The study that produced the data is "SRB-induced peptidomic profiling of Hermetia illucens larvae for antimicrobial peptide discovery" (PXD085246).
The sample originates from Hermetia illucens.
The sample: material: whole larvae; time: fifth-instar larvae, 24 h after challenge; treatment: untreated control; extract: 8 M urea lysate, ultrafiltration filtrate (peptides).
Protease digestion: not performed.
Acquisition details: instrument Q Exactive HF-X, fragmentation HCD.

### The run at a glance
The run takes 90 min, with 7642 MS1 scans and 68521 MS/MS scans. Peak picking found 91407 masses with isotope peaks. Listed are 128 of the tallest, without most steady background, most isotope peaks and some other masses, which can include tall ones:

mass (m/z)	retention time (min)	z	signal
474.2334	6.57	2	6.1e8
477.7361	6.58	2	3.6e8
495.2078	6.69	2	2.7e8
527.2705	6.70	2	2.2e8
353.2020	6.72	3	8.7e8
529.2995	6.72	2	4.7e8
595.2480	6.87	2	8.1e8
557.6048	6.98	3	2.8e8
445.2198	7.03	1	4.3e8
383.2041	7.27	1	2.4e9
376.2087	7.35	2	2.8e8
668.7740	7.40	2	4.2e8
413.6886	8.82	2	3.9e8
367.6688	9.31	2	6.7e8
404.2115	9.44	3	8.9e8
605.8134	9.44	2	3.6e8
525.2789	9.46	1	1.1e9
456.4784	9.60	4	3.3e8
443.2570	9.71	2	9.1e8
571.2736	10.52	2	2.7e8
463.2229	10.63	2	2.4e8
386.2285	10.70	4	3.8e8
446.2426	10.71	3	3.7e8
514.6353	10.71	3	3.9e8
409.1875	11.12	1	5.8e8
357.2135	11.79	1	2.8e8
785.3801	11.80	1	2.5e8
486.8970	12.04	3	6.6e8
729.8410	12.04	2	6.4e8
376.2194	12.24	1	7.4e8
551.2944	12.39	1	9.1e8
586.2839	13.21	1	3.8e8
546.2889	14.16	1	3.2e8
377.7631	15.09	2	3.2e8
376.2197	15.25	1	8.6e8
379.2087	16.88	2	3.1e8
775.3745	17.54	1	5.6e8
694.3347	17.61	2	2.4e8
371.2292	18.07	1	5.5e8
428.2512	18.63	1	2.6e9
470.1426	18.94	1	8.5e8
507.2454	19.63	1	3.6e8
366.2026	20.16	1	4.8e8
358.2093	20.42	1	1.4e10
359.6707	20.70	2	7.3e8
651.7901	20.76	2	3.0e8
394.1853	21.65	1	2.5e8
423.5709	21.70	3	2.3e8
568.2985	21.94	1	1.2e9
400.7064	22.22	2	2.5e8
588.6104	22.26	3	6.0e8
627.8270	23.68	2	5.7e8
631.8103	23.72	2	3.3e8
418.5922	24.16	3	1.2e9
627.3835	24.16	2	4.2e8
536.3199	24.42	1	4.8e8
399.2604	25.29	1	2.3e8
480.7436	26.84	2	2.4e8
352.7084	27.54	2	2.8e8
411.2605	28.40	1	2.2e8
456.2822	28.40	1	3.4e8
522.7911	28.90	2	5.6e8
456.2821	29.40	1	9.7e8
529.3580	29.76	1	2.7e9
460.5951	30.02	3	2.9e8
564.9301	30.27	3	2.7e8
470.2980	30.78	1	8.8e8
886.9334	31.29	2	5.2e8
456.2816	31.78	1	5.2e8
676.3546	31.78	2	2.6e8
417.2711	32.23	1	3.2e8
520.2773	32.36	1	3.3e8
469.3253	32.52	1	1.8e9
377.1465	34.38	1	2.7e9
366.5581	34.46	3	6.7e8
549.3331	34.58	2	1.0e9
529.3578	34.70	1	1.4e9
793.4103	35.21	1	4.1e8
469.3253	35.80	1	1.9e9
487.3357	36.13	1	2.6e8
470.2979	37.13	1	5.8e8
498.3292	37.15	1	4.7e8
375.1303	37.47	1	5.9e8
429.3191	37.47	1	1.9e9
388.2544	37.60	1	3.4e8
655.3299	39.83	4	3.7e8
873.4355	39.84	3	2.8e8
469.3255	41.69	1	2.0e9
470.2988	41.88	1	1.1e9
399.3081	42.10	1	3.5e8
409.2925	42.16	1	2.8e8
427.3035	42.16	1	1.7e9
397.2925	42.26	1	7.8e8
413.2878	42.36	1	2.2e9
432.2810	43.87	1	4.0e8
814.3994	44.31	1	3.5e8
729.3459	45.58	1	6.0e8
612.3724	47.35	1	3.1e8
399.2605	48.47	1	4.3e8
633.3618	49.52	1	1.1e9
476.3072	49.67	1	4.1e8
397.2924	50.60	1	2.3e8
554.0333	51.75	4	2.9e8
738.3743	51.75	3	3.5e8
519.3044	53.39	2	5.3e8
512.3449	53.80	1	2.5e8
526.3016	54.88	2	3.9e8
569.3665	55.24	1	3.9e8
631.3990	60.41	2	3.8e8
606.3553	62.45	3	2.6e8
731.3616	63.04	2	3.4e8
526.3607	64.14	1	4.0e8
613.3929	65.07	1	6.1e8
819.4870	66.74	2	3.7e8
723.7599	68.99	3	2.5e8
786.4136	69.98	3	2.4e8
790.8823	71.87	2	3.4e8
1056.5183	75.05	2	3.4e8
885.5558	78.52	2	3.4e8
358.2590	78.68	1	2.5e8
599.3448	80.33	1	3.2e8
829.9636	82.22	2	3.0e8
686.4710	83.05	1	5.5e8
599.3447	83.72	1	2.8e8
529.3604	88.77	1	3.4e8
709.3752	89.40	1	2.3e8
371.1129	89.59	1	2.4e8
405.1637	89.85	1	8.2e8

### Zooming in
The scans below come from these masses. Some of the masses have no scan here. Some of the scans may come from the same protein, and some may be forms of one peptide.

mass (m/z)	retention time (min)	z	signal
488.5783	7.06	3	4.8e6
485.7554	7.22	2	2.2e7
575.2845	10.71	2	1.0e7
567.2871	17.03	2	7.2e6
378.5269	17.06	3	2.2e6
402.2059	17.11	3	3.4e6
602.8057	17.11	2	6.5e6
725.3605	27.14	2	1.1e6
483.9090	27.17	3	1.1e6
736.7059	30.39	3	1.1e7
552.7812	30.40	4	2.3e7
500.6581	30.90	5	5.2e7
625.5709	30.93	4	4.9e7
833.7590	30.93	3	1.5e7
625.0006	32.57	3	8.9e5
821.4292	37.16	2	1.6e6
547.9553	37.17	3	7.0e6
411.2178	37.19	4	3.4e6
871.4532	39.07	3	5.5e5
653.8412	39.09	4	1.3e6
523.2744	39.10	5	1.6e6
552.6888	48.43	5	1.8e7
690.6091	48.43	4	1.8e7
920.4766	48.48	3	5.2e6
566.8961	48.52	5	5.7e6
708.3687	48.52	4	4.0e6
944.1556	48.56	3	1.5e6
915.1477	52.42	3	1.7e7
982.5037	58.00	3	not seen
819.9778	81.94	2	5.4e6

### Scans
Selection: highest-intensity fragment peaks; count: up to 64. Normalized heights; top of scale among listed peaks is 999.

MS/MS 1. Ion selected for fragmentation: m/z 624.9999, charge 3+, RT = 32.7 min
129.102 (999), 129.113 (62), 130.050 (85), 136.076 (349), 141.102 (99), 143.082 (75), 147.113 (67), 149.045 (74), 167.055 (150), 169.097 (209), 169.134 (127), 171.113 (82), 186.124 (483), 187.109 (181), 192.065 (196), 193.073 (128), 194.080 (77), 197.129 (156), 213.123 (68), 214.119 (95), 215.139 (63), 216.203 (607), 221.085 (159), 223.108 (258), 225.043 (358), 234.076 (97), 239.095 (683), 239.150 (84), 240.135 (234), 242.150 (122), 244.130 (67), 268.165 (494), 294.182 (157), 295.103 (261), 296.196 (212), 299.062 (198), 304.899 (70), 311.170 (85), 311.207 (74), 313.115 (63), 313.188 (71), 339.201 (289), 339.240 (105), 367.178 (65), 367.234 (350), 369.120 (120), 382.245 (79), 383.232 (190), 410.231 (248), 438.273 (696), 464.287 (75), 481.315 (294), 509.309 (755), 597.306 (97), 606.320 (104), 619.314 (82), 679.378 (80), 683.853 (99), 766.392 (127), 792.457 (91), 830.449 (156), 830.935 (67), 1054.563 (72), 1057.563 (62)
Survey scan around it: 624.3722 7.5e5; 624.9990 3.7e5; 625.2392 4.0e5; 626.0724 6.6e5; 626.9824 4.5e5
First choice: NVKYADKDFLEKQKF
Est. probability: 90%
Source protein: Uncharacterized protein (HERILL_LOCUS7955, A0A7R8UQI8)
Interpreted peaks: 136.08: Y immonium; 186.12: a2; 214.12: b2; 294.18: y2; 679.38: y5; 766.39: y12++; 792.46: y6; 830.45: y13++; 1054.56: y8

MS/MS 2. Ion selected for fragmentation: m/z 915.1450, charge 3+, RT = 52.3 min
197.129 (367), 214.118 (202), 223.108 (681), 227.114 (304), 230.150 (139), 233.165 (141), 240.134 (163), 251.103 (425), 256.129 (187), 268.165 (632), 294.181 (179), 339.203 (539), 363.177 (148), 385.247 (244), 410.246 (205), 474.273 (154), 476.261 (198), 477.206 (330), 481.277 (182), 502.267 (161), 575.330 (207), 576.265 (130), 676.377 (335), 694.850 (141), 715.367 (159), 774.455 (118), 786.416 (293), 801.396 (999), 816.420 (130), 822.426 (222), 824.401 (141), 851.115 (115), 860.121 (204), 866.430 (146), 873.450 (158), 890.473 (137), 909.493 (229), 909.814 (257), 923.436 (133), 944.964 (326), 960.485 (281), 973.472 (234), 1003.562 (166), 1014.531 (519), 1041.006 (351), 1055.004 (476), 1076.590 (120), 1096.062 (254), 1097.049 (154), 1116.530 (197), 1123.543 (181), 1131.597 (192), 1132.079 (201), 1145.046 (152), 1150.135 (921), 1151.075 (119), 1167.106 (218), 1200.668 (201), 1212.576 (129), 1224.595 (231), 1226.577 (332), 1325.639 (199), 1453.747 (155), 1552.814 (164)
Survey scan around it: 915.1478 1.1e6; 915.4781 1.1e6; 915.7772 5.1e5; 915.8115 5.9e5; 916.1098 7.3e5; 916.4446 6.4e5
First choice: SYMTKNVKYADKDFLEKQKFIF
Est. probability: 60%
Source protein: Uncharacterized protein (HERILL_LOCUS7955, A0A7R8UQI8), if the peptide is right
Interpreted peaks: 223.11: a2; 251.10: b2; 715.37: b12++; 824.40: b7; 1151.08: b19-NH3++; 1224.60: b20-NH3++

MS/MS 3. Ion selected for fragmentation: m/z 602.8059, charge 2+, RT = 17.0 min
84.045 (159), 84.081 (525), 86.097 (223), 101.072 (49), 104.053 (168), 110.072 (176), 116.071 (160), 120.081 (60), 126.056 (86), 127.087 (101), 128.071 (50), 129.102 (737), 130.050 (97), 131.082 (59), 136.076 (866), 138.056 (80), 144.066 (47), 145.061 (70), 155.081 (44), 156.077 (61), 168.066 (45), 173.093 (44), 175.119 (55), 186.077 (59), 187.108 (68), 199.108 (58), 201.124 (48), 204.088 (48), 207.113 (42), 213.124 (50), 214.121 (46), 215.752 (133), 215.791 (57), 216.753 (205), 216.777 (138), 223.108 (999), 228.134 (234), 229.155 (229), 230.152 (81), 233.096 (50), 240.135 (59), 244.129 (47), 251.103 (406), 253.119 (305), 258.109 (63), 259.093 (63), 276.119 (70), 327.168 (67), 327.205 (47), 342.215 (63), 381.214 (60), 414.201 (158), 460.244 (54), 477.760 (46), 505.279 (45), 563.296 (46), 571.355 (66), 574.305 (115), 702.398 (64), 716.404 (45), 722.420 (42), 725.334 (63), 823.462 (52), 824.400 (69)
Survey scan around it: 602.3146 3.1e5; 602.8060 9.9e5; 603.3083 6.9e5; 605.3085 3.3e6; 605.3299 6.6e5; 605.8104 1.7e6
First choice: SYMTKNVKYA
Est. probability: 99%
Source protein: Uncharacterized protein (HERILL_LOCUS7955, A0A7R8UQI8)
Interpreted peaks: 84.08: K-NH3 immonium; 104.05: M immonium; 136.08: Y immonium; 223.11: a2; 251.10: b2; 253.12: y2; 342.22: KNV internal; 381.21: y3; 477.76: y8++; 505.28: NVKY internal; 722.42: y6; 725.33: b6; 823.46: y7; 824.40: b7

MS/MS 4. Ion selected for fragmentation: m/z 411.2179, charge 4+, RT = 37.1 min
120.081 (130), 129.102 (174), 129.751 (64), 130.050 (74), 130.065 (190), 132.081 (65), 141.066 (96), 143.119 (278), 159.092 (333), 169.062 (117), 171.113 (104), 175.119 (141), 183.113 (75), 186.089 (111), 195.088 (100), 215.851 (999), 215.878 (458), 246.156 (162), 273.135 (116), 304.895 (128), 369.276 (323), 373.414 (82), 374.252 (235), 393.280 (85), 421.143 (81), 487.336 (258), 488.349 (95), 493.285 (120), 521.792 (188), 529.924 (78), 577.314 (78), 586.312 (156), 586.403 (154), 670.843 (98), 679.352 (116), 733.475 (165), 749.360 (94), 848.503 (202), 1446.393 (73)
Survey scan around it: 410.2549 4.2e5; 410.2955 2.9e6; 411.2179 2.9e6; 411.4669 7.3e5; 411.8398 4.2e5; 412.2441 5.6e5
First choice: VANWEGHDFVIKAR
Est. probability: 99%
Source protein: Uncharacterized protein (HERILL_LOCUS7955, A0A7R8UQI8)
Interpreted peaks: 120.08: F immonium; 143.12: a2; 159.09: W immonium; 171.11: b2; 175.12: y1; 186.09: AN internal; 195.09: GH internal; 246.16: y2; 374.25: y3; 487.34: y4; 493.29: y8++; 521.79: y9++; 577.31: y10-H2O++; 586.31: y10++; 586.40: y5; 670.84: y11-NH3++; 679.35: y11++; 733.48: y6; 848.50: y7

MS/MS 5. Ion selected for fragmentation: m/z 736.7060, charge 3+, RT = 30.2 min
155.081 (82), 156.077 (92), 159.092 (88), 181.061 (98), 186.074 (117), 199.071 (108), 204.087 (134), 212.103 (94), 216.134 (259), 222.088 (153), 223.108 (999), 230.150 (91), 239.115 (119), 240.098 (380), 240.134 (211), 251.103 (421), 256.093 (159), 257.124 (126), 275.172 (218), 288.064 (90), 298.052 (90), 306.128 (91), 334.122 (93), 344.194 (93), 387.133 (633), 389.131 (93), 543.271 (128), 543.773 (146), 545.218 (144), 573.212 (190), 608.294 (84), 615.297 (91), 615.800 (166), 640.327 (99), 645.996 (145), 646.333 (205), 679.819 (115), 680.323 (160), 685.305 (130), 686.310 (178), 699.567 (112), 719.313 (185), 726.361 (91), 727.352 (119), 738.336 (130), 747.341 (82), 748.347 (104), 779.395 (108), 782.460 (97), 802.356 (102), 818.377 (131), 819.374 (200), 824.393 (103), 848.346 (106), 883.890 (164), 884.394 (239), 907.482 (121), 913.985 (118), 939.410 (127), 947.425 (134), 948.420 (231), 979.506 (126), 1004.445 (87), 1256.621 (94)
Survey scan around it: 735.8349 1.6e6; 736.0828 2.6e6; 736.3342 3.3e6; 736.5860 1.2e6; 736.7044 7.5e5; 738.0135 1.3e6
Relative to scan 3, this peptide measures about 1003.50 Da heavier. Recurring here: that scan's b2 and b7. Shifted by that mass, divided by the ion's charge: scan 3's y2 to 1256.62 (y10 here), y8++ to 979.51 (y16++ here).
First choice: SYMTKNVKYADKDFLEKQ
Est. probability: 90%
Source protein: Uncharacterized protein (HERILL_LOCUS7955, A0A7R8UQI8)
Interpreted peaks: 223.11: a2; 251.10: b2; 275.17: y2; 344.19: TKN internal; 779.40: y6; 824.39: b7; 907.48: y7; 913.99: y15++; 979.51: y16++; 1256.62: y10

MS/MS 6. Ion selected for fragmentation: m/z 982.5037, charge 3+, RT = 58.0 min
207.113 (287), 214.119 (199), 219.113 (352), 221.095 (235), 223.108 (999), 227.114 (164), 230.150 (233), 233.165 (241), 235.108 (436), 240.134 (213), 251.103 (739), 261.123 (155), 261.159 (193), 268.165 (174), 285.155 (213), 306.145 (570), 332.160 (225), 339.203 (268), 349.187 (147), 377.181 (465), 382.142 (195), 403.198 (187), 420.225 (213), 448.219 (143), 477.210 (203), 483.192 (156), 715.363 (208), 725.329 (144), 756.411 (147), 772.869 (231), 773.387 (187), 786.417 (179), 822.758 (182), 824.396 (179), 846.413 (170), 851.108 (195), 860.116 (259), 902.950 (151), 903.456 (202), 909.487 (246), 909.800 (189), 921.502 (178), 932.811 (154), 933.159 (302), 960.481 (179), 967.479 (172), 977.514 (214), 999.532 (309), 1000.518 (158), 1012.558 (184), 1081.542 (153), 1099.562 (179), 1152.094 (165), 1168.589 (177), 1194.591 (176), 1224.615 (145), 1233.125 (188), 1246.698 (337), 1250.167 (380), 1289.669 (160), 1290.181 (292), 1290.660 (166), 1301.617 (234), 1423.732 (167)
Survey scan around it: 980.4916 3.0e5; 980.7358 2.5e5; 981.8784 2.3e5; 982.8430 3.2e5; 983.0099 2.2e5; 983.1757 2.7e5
Compared with scan 5, this peptide measures about 737.39 Da heavier. Shared peaks include scan 5's b2 and b7. Shifted by that mass: that scan's y2 to 1012.56 (y8 here).
First choice: SYMTKNVKYADKDFLEKQKFIFAM
Est. probability: 99%
Source protein: Uncharacterized protein (HERILL_LOCUS7955, A0A7R8UQI8)
Interpreted peaks: 221.10: y2; 223.11: a2; 251.10: b2; 306.15: b5++; 382.14: b3; 483.19: b4; 715.36: b12++; 725.33: b6; 756.41: y6; 772.87: b13++; 824.40: b7; 846.41: b14++; 902.95: b15++; 903.46: b15++ iso1; 967.48: b16++; 1012.56: y8; 1168.59: b10-H2O; 1224.62: b20-NH3++; 1233.13: b20++; 1289.67: b21++; 1290.18: b21++ iso1; 1301.62: b11

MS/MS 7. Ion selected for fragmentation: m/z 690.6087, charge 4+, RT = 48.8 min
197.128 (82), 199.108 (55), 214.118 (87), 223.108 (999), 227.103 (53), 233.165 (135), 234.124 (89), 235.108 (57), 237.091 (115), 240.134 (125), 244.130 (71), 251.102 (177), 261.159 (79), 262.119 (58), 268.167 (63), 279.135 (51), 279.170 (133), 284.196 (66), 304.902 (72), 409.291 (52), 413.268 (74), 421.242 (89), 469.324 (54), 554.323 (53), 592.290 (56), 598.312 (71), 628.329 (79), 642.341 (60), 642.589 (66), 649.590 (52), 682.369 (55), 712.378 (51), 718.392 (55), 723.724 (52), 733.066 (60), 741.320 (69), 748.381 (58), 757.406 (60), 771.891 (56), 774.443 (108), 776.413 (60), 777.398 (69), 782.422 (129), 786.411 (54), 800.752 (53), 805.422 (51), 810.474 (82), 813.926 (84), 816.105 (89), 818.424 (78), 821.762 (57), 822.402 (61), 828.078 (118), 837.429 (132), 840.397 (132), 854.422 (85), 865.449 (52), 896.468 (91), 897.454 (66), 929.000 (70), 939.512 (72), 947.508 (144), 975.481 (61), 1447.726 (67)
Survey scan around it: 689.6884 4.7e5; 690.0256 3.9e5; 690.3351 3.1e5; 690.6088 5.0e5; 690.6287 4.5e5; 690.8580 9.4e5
First choice: SYM(+15.99)TKNVKYADKDFLEKQKFIF
Est. probability: 90%
Source protein: Uncharacterized protein (HERILL_LOCUS7955, A0A7R8UQI8)
Interpreted peaks: 223.11: a2; 251.10: b2; 261.16: y2-H2O; 279.17: y2; 554.32: y4; 741.32: b6; 810.47: y6; 840.40: b7; 854.42: b14++; 865.45: b21+++; 896.47: y14++; 939.51: y7; 975.48: b16++

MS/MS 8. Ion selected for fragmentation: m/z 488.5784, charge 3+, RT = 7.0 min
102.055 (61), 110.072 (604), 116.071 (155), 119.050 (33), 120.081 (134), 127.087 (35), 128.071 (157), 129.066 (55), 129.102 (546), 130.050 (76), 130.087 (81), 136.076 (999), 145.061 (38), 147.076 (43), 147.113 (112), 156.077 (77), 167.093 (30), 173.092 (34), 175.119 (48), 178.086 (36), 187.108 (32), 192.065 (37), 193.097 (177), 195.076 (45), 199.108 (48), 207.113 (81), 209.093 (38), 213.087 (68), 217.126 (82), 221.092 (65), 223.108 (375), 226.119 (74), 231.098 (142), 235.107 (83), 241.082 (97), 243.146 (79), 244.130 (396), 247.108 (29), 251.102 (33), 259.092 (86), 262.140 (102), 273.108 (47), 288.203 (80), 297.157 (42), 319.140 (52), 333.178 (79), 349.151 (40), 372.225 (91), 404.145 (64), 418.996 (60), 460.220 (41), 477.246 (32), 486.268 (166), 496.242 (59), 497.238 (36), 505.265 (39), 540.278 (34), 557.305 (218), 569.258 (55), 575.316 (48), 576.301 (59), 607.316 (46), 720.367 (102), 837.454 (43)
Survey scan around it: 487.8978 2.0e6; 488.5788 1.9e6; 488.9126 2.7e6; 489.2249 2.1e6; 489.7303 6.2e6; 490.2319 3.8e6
First choice: SYM(+15.99)TKNVKYADK
Est. probability: 99%
Source protein: Uncharacterized protein (HERILL_LOCUS7955, A0A7R8UQI8)
Interpreted peaks: 129.10: y1-H2O; 130.09: y1-NH3; 136.08: Y immonium; 147.11: y1; 167.09: y3++; 223.11: a2; 244.13: y2-H2O; 251.10: b2; 262.14: y2; 333.18: y3; 496.24: y4; 575.32: y10-CH4SO++; 607.32: y10++; 837.45: y7

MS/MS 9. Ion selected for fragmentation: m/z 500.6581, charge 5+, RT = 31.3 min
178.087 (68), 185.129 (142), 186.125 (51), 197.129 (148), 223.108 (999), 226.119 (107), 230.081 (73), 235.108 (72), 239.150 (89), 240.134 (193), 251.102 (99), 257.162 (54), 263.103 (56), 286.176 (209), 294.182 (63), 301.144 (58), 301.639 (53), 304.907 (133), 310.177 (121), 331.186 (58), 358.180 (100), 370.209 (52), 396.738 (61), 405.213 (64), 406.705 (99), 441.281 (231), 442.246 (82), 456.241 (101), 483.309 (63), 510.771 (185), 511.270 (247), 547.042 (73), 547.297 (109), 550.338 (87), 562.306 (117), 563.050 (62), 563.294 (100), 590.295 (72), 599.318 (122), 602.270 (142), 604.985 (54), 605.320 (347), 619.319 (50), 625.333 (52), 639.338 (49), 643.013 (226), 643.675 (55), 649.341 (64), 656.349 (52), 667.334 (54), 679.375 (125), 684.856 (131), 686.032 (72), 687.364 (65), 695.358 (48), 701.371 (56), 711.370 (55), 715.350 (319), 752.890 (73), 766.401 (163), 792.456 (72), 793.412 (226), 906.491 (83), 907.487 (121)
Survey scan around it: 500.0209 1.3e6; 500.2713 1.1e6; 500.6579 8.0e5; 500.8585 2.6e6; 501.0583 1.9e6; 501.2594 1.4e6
Relative to scan 7, the neutral mass is about 260.15 Da lighter. The peaks in common include scan 7's b2. Moved by the same mass, divided by the ion's charge: scan 7's y7 to 679.38 (y5 here), y14++ to 766.40 (y12++ here).
First choice: SYM(+15.99)TKNVKYADKDFLEKQKF
Est. probability: 90%
Source protein: Uncharacterized protein (HERILL_LOCUS7955, A0A7R8UQI8)
Interpreted peaks: 223.11: a2; 251.10: b2; 294.18: y2; 331.19: y5-H2O++; 396.74: y6++; 405.21: y3-NH3; 511.27: y12+++; 550.34: y4; 649.34: y10++; 679.38: y5; 684.86: y11++; 701.37: y17+++; 766.40: y12++; 792.46: y6

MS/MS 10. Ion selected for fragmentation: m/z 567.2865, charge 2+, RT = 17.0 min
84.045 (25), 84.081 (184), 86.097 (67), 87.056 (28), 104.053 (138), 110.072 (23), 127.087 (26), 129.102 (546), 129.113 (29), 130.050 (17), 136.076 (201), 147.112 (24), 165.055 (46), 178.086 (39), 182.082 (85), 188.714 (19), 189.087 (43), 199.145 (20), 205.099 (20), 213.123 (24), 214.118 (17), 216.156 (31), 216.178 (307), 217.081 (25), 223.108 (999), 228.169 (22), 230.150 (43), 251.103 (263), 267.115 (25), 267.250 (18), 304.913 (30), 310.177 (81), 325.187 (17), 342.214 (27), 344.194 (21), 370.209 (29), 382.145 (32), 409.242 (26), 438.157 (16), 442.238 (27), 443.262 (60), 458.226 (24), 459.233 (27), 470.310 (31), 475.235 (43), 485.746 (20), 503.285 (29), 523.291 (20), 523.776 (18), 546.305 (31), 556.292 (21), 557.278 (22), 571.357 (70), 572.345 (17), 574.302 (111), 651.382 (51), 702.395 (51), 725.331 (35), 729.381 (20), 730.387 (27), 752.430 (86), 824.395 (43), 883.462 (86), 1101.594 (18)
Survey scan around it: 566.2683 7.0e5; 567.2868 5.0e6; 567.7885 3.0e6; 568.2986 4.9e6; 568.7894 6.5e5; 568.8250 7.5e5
Relative to scan 3, the neutral mass is about 71.04 Da lighter. Shared peaks include that scan's b2, b6 and b7. Shifted by that mass, divided by the ion's charge: scan 3's y2 to 182.08 (y1 here), y3 to 310.18 (y2 here), y6 to 651.38 (y5 here), y7 to 752.43 (y6 here), y8++ to 442.24 (y7++ here).
First choice: SYMTKNVKY
Est. probability: 99%
Source protein: Uncharacterized protein (HERILL_LOCUS7955, A0A7R8UQI8)
Interpreted peaks: 84.08: K-NH3 immonium; 87.06: N immonium; 104.05: M immonium; 136.08: Y immonium; 182.08: y1; 214.12: NV internal; 223.11: a2; 228.17: VK internal; 230.15: TK internal; 251.10: b2; 310.18: y2; 342.21: KNV internal; 344.19: TKN internal; 382.15: b3; 409.24: y3; 442.24: y7++; 443.26: TKNV internal; 470.31: KNVK internal; 475.24: MTKN internal; 523.29: y4; 523.78: y8++; 651.38: y5; 725.33: b6; 752.43: y6; 824.40: b7; 883.46: y7

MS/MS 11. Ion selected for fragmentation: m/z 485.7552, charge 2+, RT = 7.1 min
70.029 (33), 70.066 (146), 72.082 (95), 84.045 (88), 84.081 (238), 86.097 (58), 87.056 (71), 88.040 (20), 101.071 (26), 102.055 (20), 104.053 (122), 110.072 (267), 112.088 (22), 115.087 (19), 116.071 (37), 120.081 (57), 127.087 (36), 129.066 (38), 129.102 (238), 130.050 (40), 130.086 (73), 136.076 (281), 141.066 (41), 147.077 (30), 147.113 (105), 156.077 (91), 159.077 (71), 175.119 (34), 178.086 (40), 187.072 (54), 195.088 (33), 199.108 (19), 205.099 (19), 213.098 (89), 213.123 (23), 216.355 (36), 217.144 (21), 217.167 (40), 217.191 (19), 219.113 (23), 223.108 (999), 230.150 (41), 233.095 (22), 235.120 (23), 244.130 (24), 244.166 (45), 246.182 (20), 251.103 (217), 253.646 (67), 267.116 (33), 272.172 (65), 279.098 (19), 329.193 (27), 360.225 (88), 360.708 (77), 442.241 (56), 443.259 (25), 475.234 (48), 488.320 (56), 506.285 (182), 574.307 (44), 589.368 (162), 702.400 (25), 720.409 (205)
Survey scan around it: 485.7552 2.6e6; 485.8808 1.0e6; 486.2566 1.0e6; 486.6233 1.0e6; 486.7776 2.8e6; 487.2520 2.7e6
Against scan 10, the neutral mass is about 163.06 Da lighter. The peaks in common include scan 10's b2. Shifted by that mass: that scan's y2 to 147.11 (y1 here), y3 to 246.18 (y2 here), y4 to 360.23 (y3 here), y5 to 488.32 (y4 here), y6 to 589.37 (y5 here).
First choice: SYMTKNVK
Est. probability: 99%
Source protein: Uncharacterized protein (HERILL_LOCUS7955, A0A7R8UQI8)
Interpreted peaks: 72.08: V immonium; 84.08: K-NH3 immonium; 87.06: N immonium; 104.05: M immonium; 129.10: y1-H2O; 130.09: y1-NH3; 136.08: Y immonium; 147.11: y1; 223.11: a2; 230.15: TK internal; 233.10: b2-H2O; 246.18: y2; 251.10: b2; 360.23: y3; 360.71: y6++; 442.24: y7++; 443.26: TKNV internal; 475.23: MTKN internal; 488.32: y4; 589.37: y5; 702.40: y6-H2O; 720.41: y6

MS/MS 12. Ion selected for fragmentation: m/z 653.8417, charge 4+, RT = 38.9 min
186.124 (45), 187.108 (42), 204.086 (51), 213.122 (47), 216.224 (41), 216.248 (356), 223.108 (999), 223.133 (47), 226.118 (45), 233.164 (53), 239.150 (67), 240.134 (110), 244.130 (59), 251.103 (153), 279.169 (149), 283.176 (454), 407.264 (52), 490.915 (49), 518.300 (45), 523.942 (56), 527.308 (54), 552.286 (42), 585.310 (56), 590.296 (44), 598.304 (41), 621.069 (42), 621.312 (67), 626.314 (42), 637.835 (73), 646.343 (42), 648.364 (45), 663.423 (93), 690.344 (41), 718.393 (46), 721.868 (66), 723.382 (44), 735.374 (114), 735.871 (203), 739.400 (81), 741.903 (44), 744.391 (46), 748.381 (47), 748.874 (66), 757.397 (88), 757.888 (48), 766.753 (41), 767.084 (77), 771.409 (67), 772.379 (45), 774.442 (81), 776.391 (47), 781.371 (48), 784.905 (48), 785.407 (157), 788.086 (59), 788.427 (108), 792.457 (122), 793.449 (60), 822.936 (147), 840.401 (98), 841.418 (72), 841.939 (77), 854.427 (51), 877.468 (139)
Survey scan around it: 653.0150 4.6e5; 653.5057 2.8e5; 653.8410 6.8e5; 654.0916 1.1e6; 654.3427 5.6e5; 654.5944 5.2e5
Against scan 9, the neutral mass is about 113.08 Da heavier. The peaks in common include that scan's b2. Moved by the same mass, divided by the ion's charge: that scan's y2 to 407.26 (y3 here), y4 to 663.42 (y5 here), y5 to 792.46 (y6 here), y12++ to 822.94 (y13++ here).
First choice: SYM(+15.99)TKNVKYADKDFLEKQKFI
Est. probability: 90%
Source protein: Uncharacterized protein (HERILL_LOCUS7955, A0A7R8UQI8)
Interpreted peaks: 223.11: a2; 251.10: b2; 279.17: y2; 407.26: y3; 518.30: y4-NH3; 648.36: y10++; 663.42: y5; 774.44: y6-H2O; 776.39: b7-CH4SO; 788.09: y19+++; 788.43: y19+++ iso1; 792.46: y6; 822.94: y13++; 840.40: b7

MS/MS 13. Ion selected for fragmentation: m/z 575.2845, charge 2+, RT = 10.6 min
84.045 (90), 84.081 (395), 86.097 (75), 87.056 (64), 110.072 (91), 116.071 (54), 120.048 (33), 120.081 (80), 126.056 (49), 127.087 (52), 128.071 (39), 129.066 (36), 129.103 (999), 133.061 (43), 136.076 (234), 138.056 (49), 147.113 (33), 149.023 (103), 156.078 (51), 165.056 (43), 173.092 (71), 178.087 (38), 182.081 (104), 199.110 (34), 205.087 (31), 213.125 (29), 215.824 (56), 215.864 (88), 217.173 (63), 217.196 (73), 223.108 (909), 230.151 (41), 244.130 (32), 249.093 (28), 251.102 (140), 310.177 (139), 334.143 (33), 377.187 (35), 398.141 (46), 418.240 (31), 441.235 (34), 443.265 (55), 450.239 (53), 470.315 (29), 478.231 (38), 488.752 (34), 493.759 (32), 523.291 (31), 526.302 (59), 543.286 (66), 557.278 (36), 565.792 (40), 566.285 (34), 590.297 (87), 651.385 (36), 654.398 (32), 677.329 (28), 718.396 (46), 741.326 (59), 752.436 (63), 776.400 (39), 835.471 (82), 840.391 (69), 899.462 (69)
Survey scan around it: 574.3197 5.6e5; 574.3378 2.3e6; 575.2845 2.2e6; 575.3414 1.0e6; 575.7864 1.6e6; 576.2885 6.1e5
Relative to scan 10, this peptide measures about 16.00 Da heavier. Recurring here: that scan's b2, y1, y2, y4, y5 and y6. Shifted by that mass, divided by the ion's charge: that scan's b3 to 398.14, b6 to 741.33, b7 to 840.39, y7 to 899.46, y7++ to 450.24.
First choice: SYM(+15.99)TKNVKY
Est. probability: 99%
Source protein: Uncharacterized protein (HERILL_LOCUS7955, A0A7R8UQI8)
Interpreted peaks: 84.08: K-NH3 immonium; 87.06: N immonium; 136.08: Y immonium; 182.08: y1; 223.11: a2; 251.10: b2; 310.18: y2; 334.14: b3-CH4SO; 377.19: M(+15.99)TK internal; 398.14: b3; 418.24: y7-CH4SO++; 441.24: y7-H2O++; 443.27: TKNV internal; 450.24: y7++; 523.29: y4; 543.29: precursor-CH4SO++; 566.29: precursor-H2O++; 651.39: y5; 677.33: b6-CH4SO; 741.33: b6; 752.44: y6; 776.40: b7-CH4SO; 835.47: y7-CH4SO; 840.39: b7; 899.46: y7

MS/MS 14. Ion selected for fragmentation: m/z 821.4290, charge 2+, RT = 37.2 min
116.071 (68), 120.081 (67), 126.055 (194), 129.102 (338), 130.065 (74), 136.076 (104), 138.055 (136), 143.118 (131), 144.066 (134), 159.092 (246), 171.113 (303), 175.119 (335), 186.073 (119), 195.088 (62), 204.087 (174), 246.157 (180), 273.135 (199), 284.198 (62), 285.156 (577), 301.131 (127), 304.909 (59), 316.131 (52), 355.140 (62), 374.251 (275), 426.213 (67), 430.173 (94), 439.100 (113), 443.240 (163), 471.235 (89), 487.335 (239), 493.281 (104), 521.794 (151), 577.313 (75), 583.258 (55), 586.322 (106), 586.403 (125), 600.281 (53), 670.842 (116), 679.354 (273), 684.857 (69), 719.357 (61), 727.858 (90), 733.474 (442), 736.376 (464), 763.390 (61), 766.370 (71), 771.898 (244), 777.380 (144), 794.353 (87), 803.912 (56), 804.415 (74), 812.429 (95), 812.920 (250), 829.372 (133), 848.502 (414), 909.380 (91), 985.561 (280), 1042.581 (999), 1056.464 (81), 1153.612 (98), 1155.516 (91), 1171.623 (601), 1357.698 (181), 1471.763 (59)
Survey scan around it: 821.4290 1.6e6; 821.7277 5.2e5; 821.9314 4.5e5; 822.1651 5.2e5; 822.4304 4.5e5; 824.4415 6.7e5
The same neutral mass as scan 4, in a different charge state and at about the same time. Shared peaks include scan 4's y4, y5, y6, y7, y8++, y9++, y10++ and y11++.
First choice: VANWEGHDFVIKAR
Est. probability: 99%
Source protein: Uncharacterized protein (HERILL_LOCUS7955, A0A7R8UQI8)
Interpreted peaks: 120.08: F immonium; 143.12: a2; 159.09: W immonium; 171.11: b2; 175.12: y1; 195.09: GH internal; 246.16: y2; 273.14: NW-CO internal; 285.16: b3; 301.13: NW internal; 316.13: WE internal; 374.25: y3; 430.17: NWE internal; 443.24: a4; 471.24: b4; 487.34: y4; 493.28: y8++; 521.79: y9++; 577.31: y10-H2O++; 583.26: b5-NH3; 586.32: y10++; 586.40: y5; 600.28: b5; 670.84: y11-NH3++; 679.35: y11++; 727.86: y12-NH3++; 733.47: y6; 736.38: y12++; 763.39: y13-NH3++; 771.90: y13++; 794.35: b7; 812.43: precursor-H2O++; 812.92: precursor-NH3++; 848.50: y7; 909.38: b8; 985.56: y8; 1042.58: y9; 1056.46: b9; 1153.61: y10-H2O; 1155.52: b10; 1171.62: y10; 1357.70: y11; 1471.76: y12

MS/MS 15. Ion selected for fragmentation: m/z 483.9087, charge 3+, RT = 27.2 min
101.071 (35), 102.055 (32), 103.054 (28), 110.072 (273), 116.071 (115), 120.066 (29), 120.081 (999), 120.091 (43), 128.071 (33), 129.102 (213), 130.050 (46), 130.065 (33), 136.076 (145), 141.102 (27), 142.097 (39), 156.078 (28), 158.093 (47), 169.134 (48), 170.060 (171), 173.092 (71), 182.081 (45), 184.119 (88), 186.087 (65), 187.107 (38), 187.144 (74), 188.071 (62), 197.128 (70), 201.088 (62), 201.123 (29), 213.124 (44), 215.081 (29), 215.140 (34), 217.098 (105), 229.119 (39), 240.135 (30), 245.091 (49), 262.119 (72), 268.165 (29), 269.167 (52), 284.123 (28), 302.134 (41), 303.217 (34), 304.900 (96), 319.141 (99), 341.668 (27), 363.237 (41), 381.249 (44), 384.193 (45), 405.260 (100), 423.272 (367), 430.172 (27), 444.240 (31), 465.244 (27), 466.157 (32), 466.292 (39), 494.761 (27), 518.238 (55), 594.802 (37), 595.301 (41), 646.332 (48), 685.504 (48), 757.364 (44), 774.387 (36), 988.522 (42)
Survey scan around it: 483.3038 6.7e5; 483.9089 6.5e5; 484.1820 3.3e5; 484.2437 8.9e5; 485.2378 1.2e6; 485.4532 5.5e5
First choice: FNAETIQKAQHY
Est. probability: 99%
Source protein: Uncharacterized protein (HERILL_LOCUS7955, A0A7R8UQI8)
Interpreted peaks: 101.07: Q immonium; 102.06: E immonium; 110.07: H immonium; 120.08: F immonium; 136.08: Y immonium; 158.09: NA-CO internal; 173.09: AE-CO internal; 182.08: y1; 186.09: NA internal; 187.14: TI-CO internal; 197.13: TI-H2O internal; 201.09: AE internal; 215.14: TI internal; 245.09: b2-NH3; 262.12: b2; 284.12: AET-H2O internal; 302.13: AET internal; 319.14: y2; 430.17: y3-NH3; 444.24: y7++; 494.76: y8++; 518.24: y4; 594.80: y10++; 595.30: y10++ iso1; 646.33: y5; 757.36: y6-NH3; 774.39: y6; 988.52: y8

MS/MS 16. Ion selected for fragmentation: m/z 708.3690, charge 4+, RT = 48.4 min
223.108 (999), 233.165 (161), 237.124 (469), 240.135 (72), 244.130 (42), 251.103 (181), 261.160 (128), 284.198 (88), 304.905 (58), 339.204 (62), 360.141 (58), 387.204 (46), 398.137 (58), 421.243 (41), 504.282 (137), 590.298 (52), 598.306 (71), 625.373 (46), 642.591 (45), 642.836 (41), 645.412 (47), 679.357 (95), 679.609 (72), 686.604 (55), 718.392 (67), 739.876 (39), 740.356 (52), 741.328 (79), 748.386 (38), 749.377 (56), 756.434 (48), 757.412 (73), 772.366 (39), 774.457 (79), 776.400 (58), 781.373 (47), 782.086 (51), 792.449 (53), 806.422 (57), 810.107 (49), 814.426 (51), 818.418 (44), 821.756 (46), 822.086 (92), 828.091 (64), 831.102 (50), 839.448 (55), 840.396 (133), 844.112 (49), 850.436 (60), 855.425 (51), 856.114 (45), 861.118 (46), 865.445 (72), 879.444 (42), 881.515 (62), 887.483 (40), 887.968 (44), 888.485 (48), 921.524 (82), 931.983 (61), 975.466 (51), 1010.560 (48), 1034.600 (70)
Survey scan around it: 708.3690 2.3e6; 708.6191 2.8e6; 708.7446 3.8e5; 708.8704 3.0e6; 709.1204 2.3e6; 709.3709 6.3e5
Relative to scan 7, this peptide measures about 71.04 Da heavier. Recurring here: that scan's b2, b6, b7, b16++ and b21+++. Shifted by that mass, divided by the ion's charge: that scan's y4 to 625.37 (y5 here), y6 to 881.52 (y7 here), y7 to 1010.56 (y8 here), y14++ to 931.98 (y15++ here).
First choice: SYM(+15.99)TKNVKYADKDFLEKQKFIFA
Est. probability: 90%
Source protein: Uncharacterized protein (HERILL_LOCUS7955, A0A7R8UQI8)
Interpreted peaks: 223.11: a2; 233.17: FL-CO internal; 237.12: y2; 244.13: DK internal; 251.10: b2; 261.16: FL internal; 398.14: b3; 504.28: KDFL internal; 625.37: y5; 686.60: y22++++; 741.33: b6; 757.41: y12++; 772.37: b13-NH3++; 806.42: y13-NH3++; 840.40: b7; 865.45: b21+++; 881.52: y7; 931.98: y15++; 975.47: b16++; 1010.56: y8

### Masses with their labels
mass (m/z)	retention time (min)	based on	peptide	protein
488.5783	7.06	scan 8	SYM(+15.99)TKNVKYADK	Uncharacterized protein (A0A7R8UQI8)
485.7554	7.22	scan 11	SYMTKNVK	Uncharacterized protein (A0A7R8UQI8)
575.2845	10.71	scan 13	SYM(+15.99)TKNVKY	Uncharacterized protein (A0A7R8UQI8)
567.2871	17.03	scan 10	SYMTKNVKY	Uncharacterized protein (A0A7R8UQI8)
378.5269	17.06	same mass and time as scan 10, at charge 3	SYMTKNVKY	Uncharacterized protein (A0A7R8UQI8)
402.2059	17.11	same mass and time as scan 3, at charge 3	SYMTKNVKYA	Uncharacterized protein (A0A7R8UQI8)
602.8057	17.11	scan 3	SYMTKNVKYA	Uncharacterized protein (A0A7R8UQI8)
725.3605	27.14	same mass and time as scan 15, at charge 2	FNAETIQKAQHY	Uncharacterized protein (A0A7R8UQI8)
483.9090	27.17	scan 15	FNAETIQKAQHY	Uncharacterized protein (A0A7R8UQI8)
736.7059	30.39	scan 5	SYMTKNVKYADKDFLEKQ	Uncharacterized protein (A0A7R8UQI8)
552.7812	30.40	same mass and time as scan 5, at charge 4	SYMTKNVKYADKDFLEKQ	Uncharacterized protein (A0A7R8UQI8)
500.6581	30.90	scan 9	SYM(+15.99)TKNVKYADKDFLEKQKF	Uncharacterized protein (A0A7R8UQI8)
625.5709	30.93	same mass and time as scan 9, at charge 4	SYM(+15.99)TKNVKYADKDFLEKQKF	Uncharacterized protein (A0A7R8UQI8)
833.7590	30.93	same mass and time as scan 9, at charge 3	SYM(+15.99)TKNVKYADKDFLEKQKF	Uncharacterized protein (A0A7R8UQI8)
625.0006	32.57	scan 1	NVKYADKDFLEKQKF	Uncharacterized protein (A0A7R8UQI8)
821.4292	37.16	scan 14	VANWEGHDFVIKAR	Uncharacterized protein (A0A7R8UQI8)
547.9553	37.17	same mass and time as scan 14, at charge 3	VANWEGHDFVIKAR	Uncharacterized protein (A0A7R8UQI8)
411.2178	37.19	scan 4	VANWEGHDFVIKAR	Uncharacterized protein (A0A7R8UQI8)
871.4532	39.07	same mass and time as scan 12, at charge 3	SYM(+15.99)TKNVKYADKDFLEKQKFI	Uncharacterized protein (A0A7R8UQI8)
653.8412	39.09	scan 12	SYM(+15.99)TKNVKYADKDFLEKQKFI	Uncharacterized protein (A0A7R8UQI8)
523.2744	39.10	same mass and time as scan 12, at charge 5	SYM(+15.99)TKNVKYADKDFLEKQKFI	Uncharacterized protein (A0A7R8UQI8)
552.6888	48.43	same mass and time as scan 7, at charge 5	SYM(+15.99)TKNVKYADKDFLEKQKFIF	Uncharacterized protein (A0A7R8UQI8)
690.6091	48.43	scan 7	SYM(+15.99)TKNVKYADKDFLEKQKFIF	Uncharacterized protein (A0A7R8UQI8)
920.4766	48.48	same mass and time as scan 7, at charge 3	SYM(+15.99)TKNVKYADKDFLEKQKFIF	Uncharacterized protein (A0A7R8UQI8)
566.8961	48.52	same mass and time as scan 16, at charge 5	SYM(+15.99)TKNVKYADKDFLEKQKFIFA	Uncharacterized protein (A0A7R8UQI8)
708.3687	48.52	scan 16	SYM(+15.99)TKNVKYADKDFLEKQKFIFA	Uncharacterized protein (A0A7R8UQI8)
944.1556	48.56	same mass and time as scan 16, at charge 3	SYM(+15.99)TKNVKYADKDFLEKQKFIFA	Uncharacterized protein (A0A7R8UQI8)
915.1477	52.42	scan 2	SYMTKNVKYADKDFLEKQKFIF (uncertain)	Uncharacterized protein (A0A7R8UQI8), if the peptide is right
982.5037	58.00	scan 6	SYMTKNVKYADKDFLEKQKFIFAM	Uncharacterized protein (A0A7R8UQI8)
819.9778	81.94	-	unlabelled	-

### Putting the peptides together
- Scans 1, 3, 4, 5, 6, 7, 8, 9, 10, 11, 12, 13, 14, 15 and 16: 13 peptides of Uncharacterized protein (HERILL_LOCUS7955, A0A7R8UQI8). These scans cover residues 19-42, 169-180 and 493-506 of its 711 residues. Scan 2 may belong here too.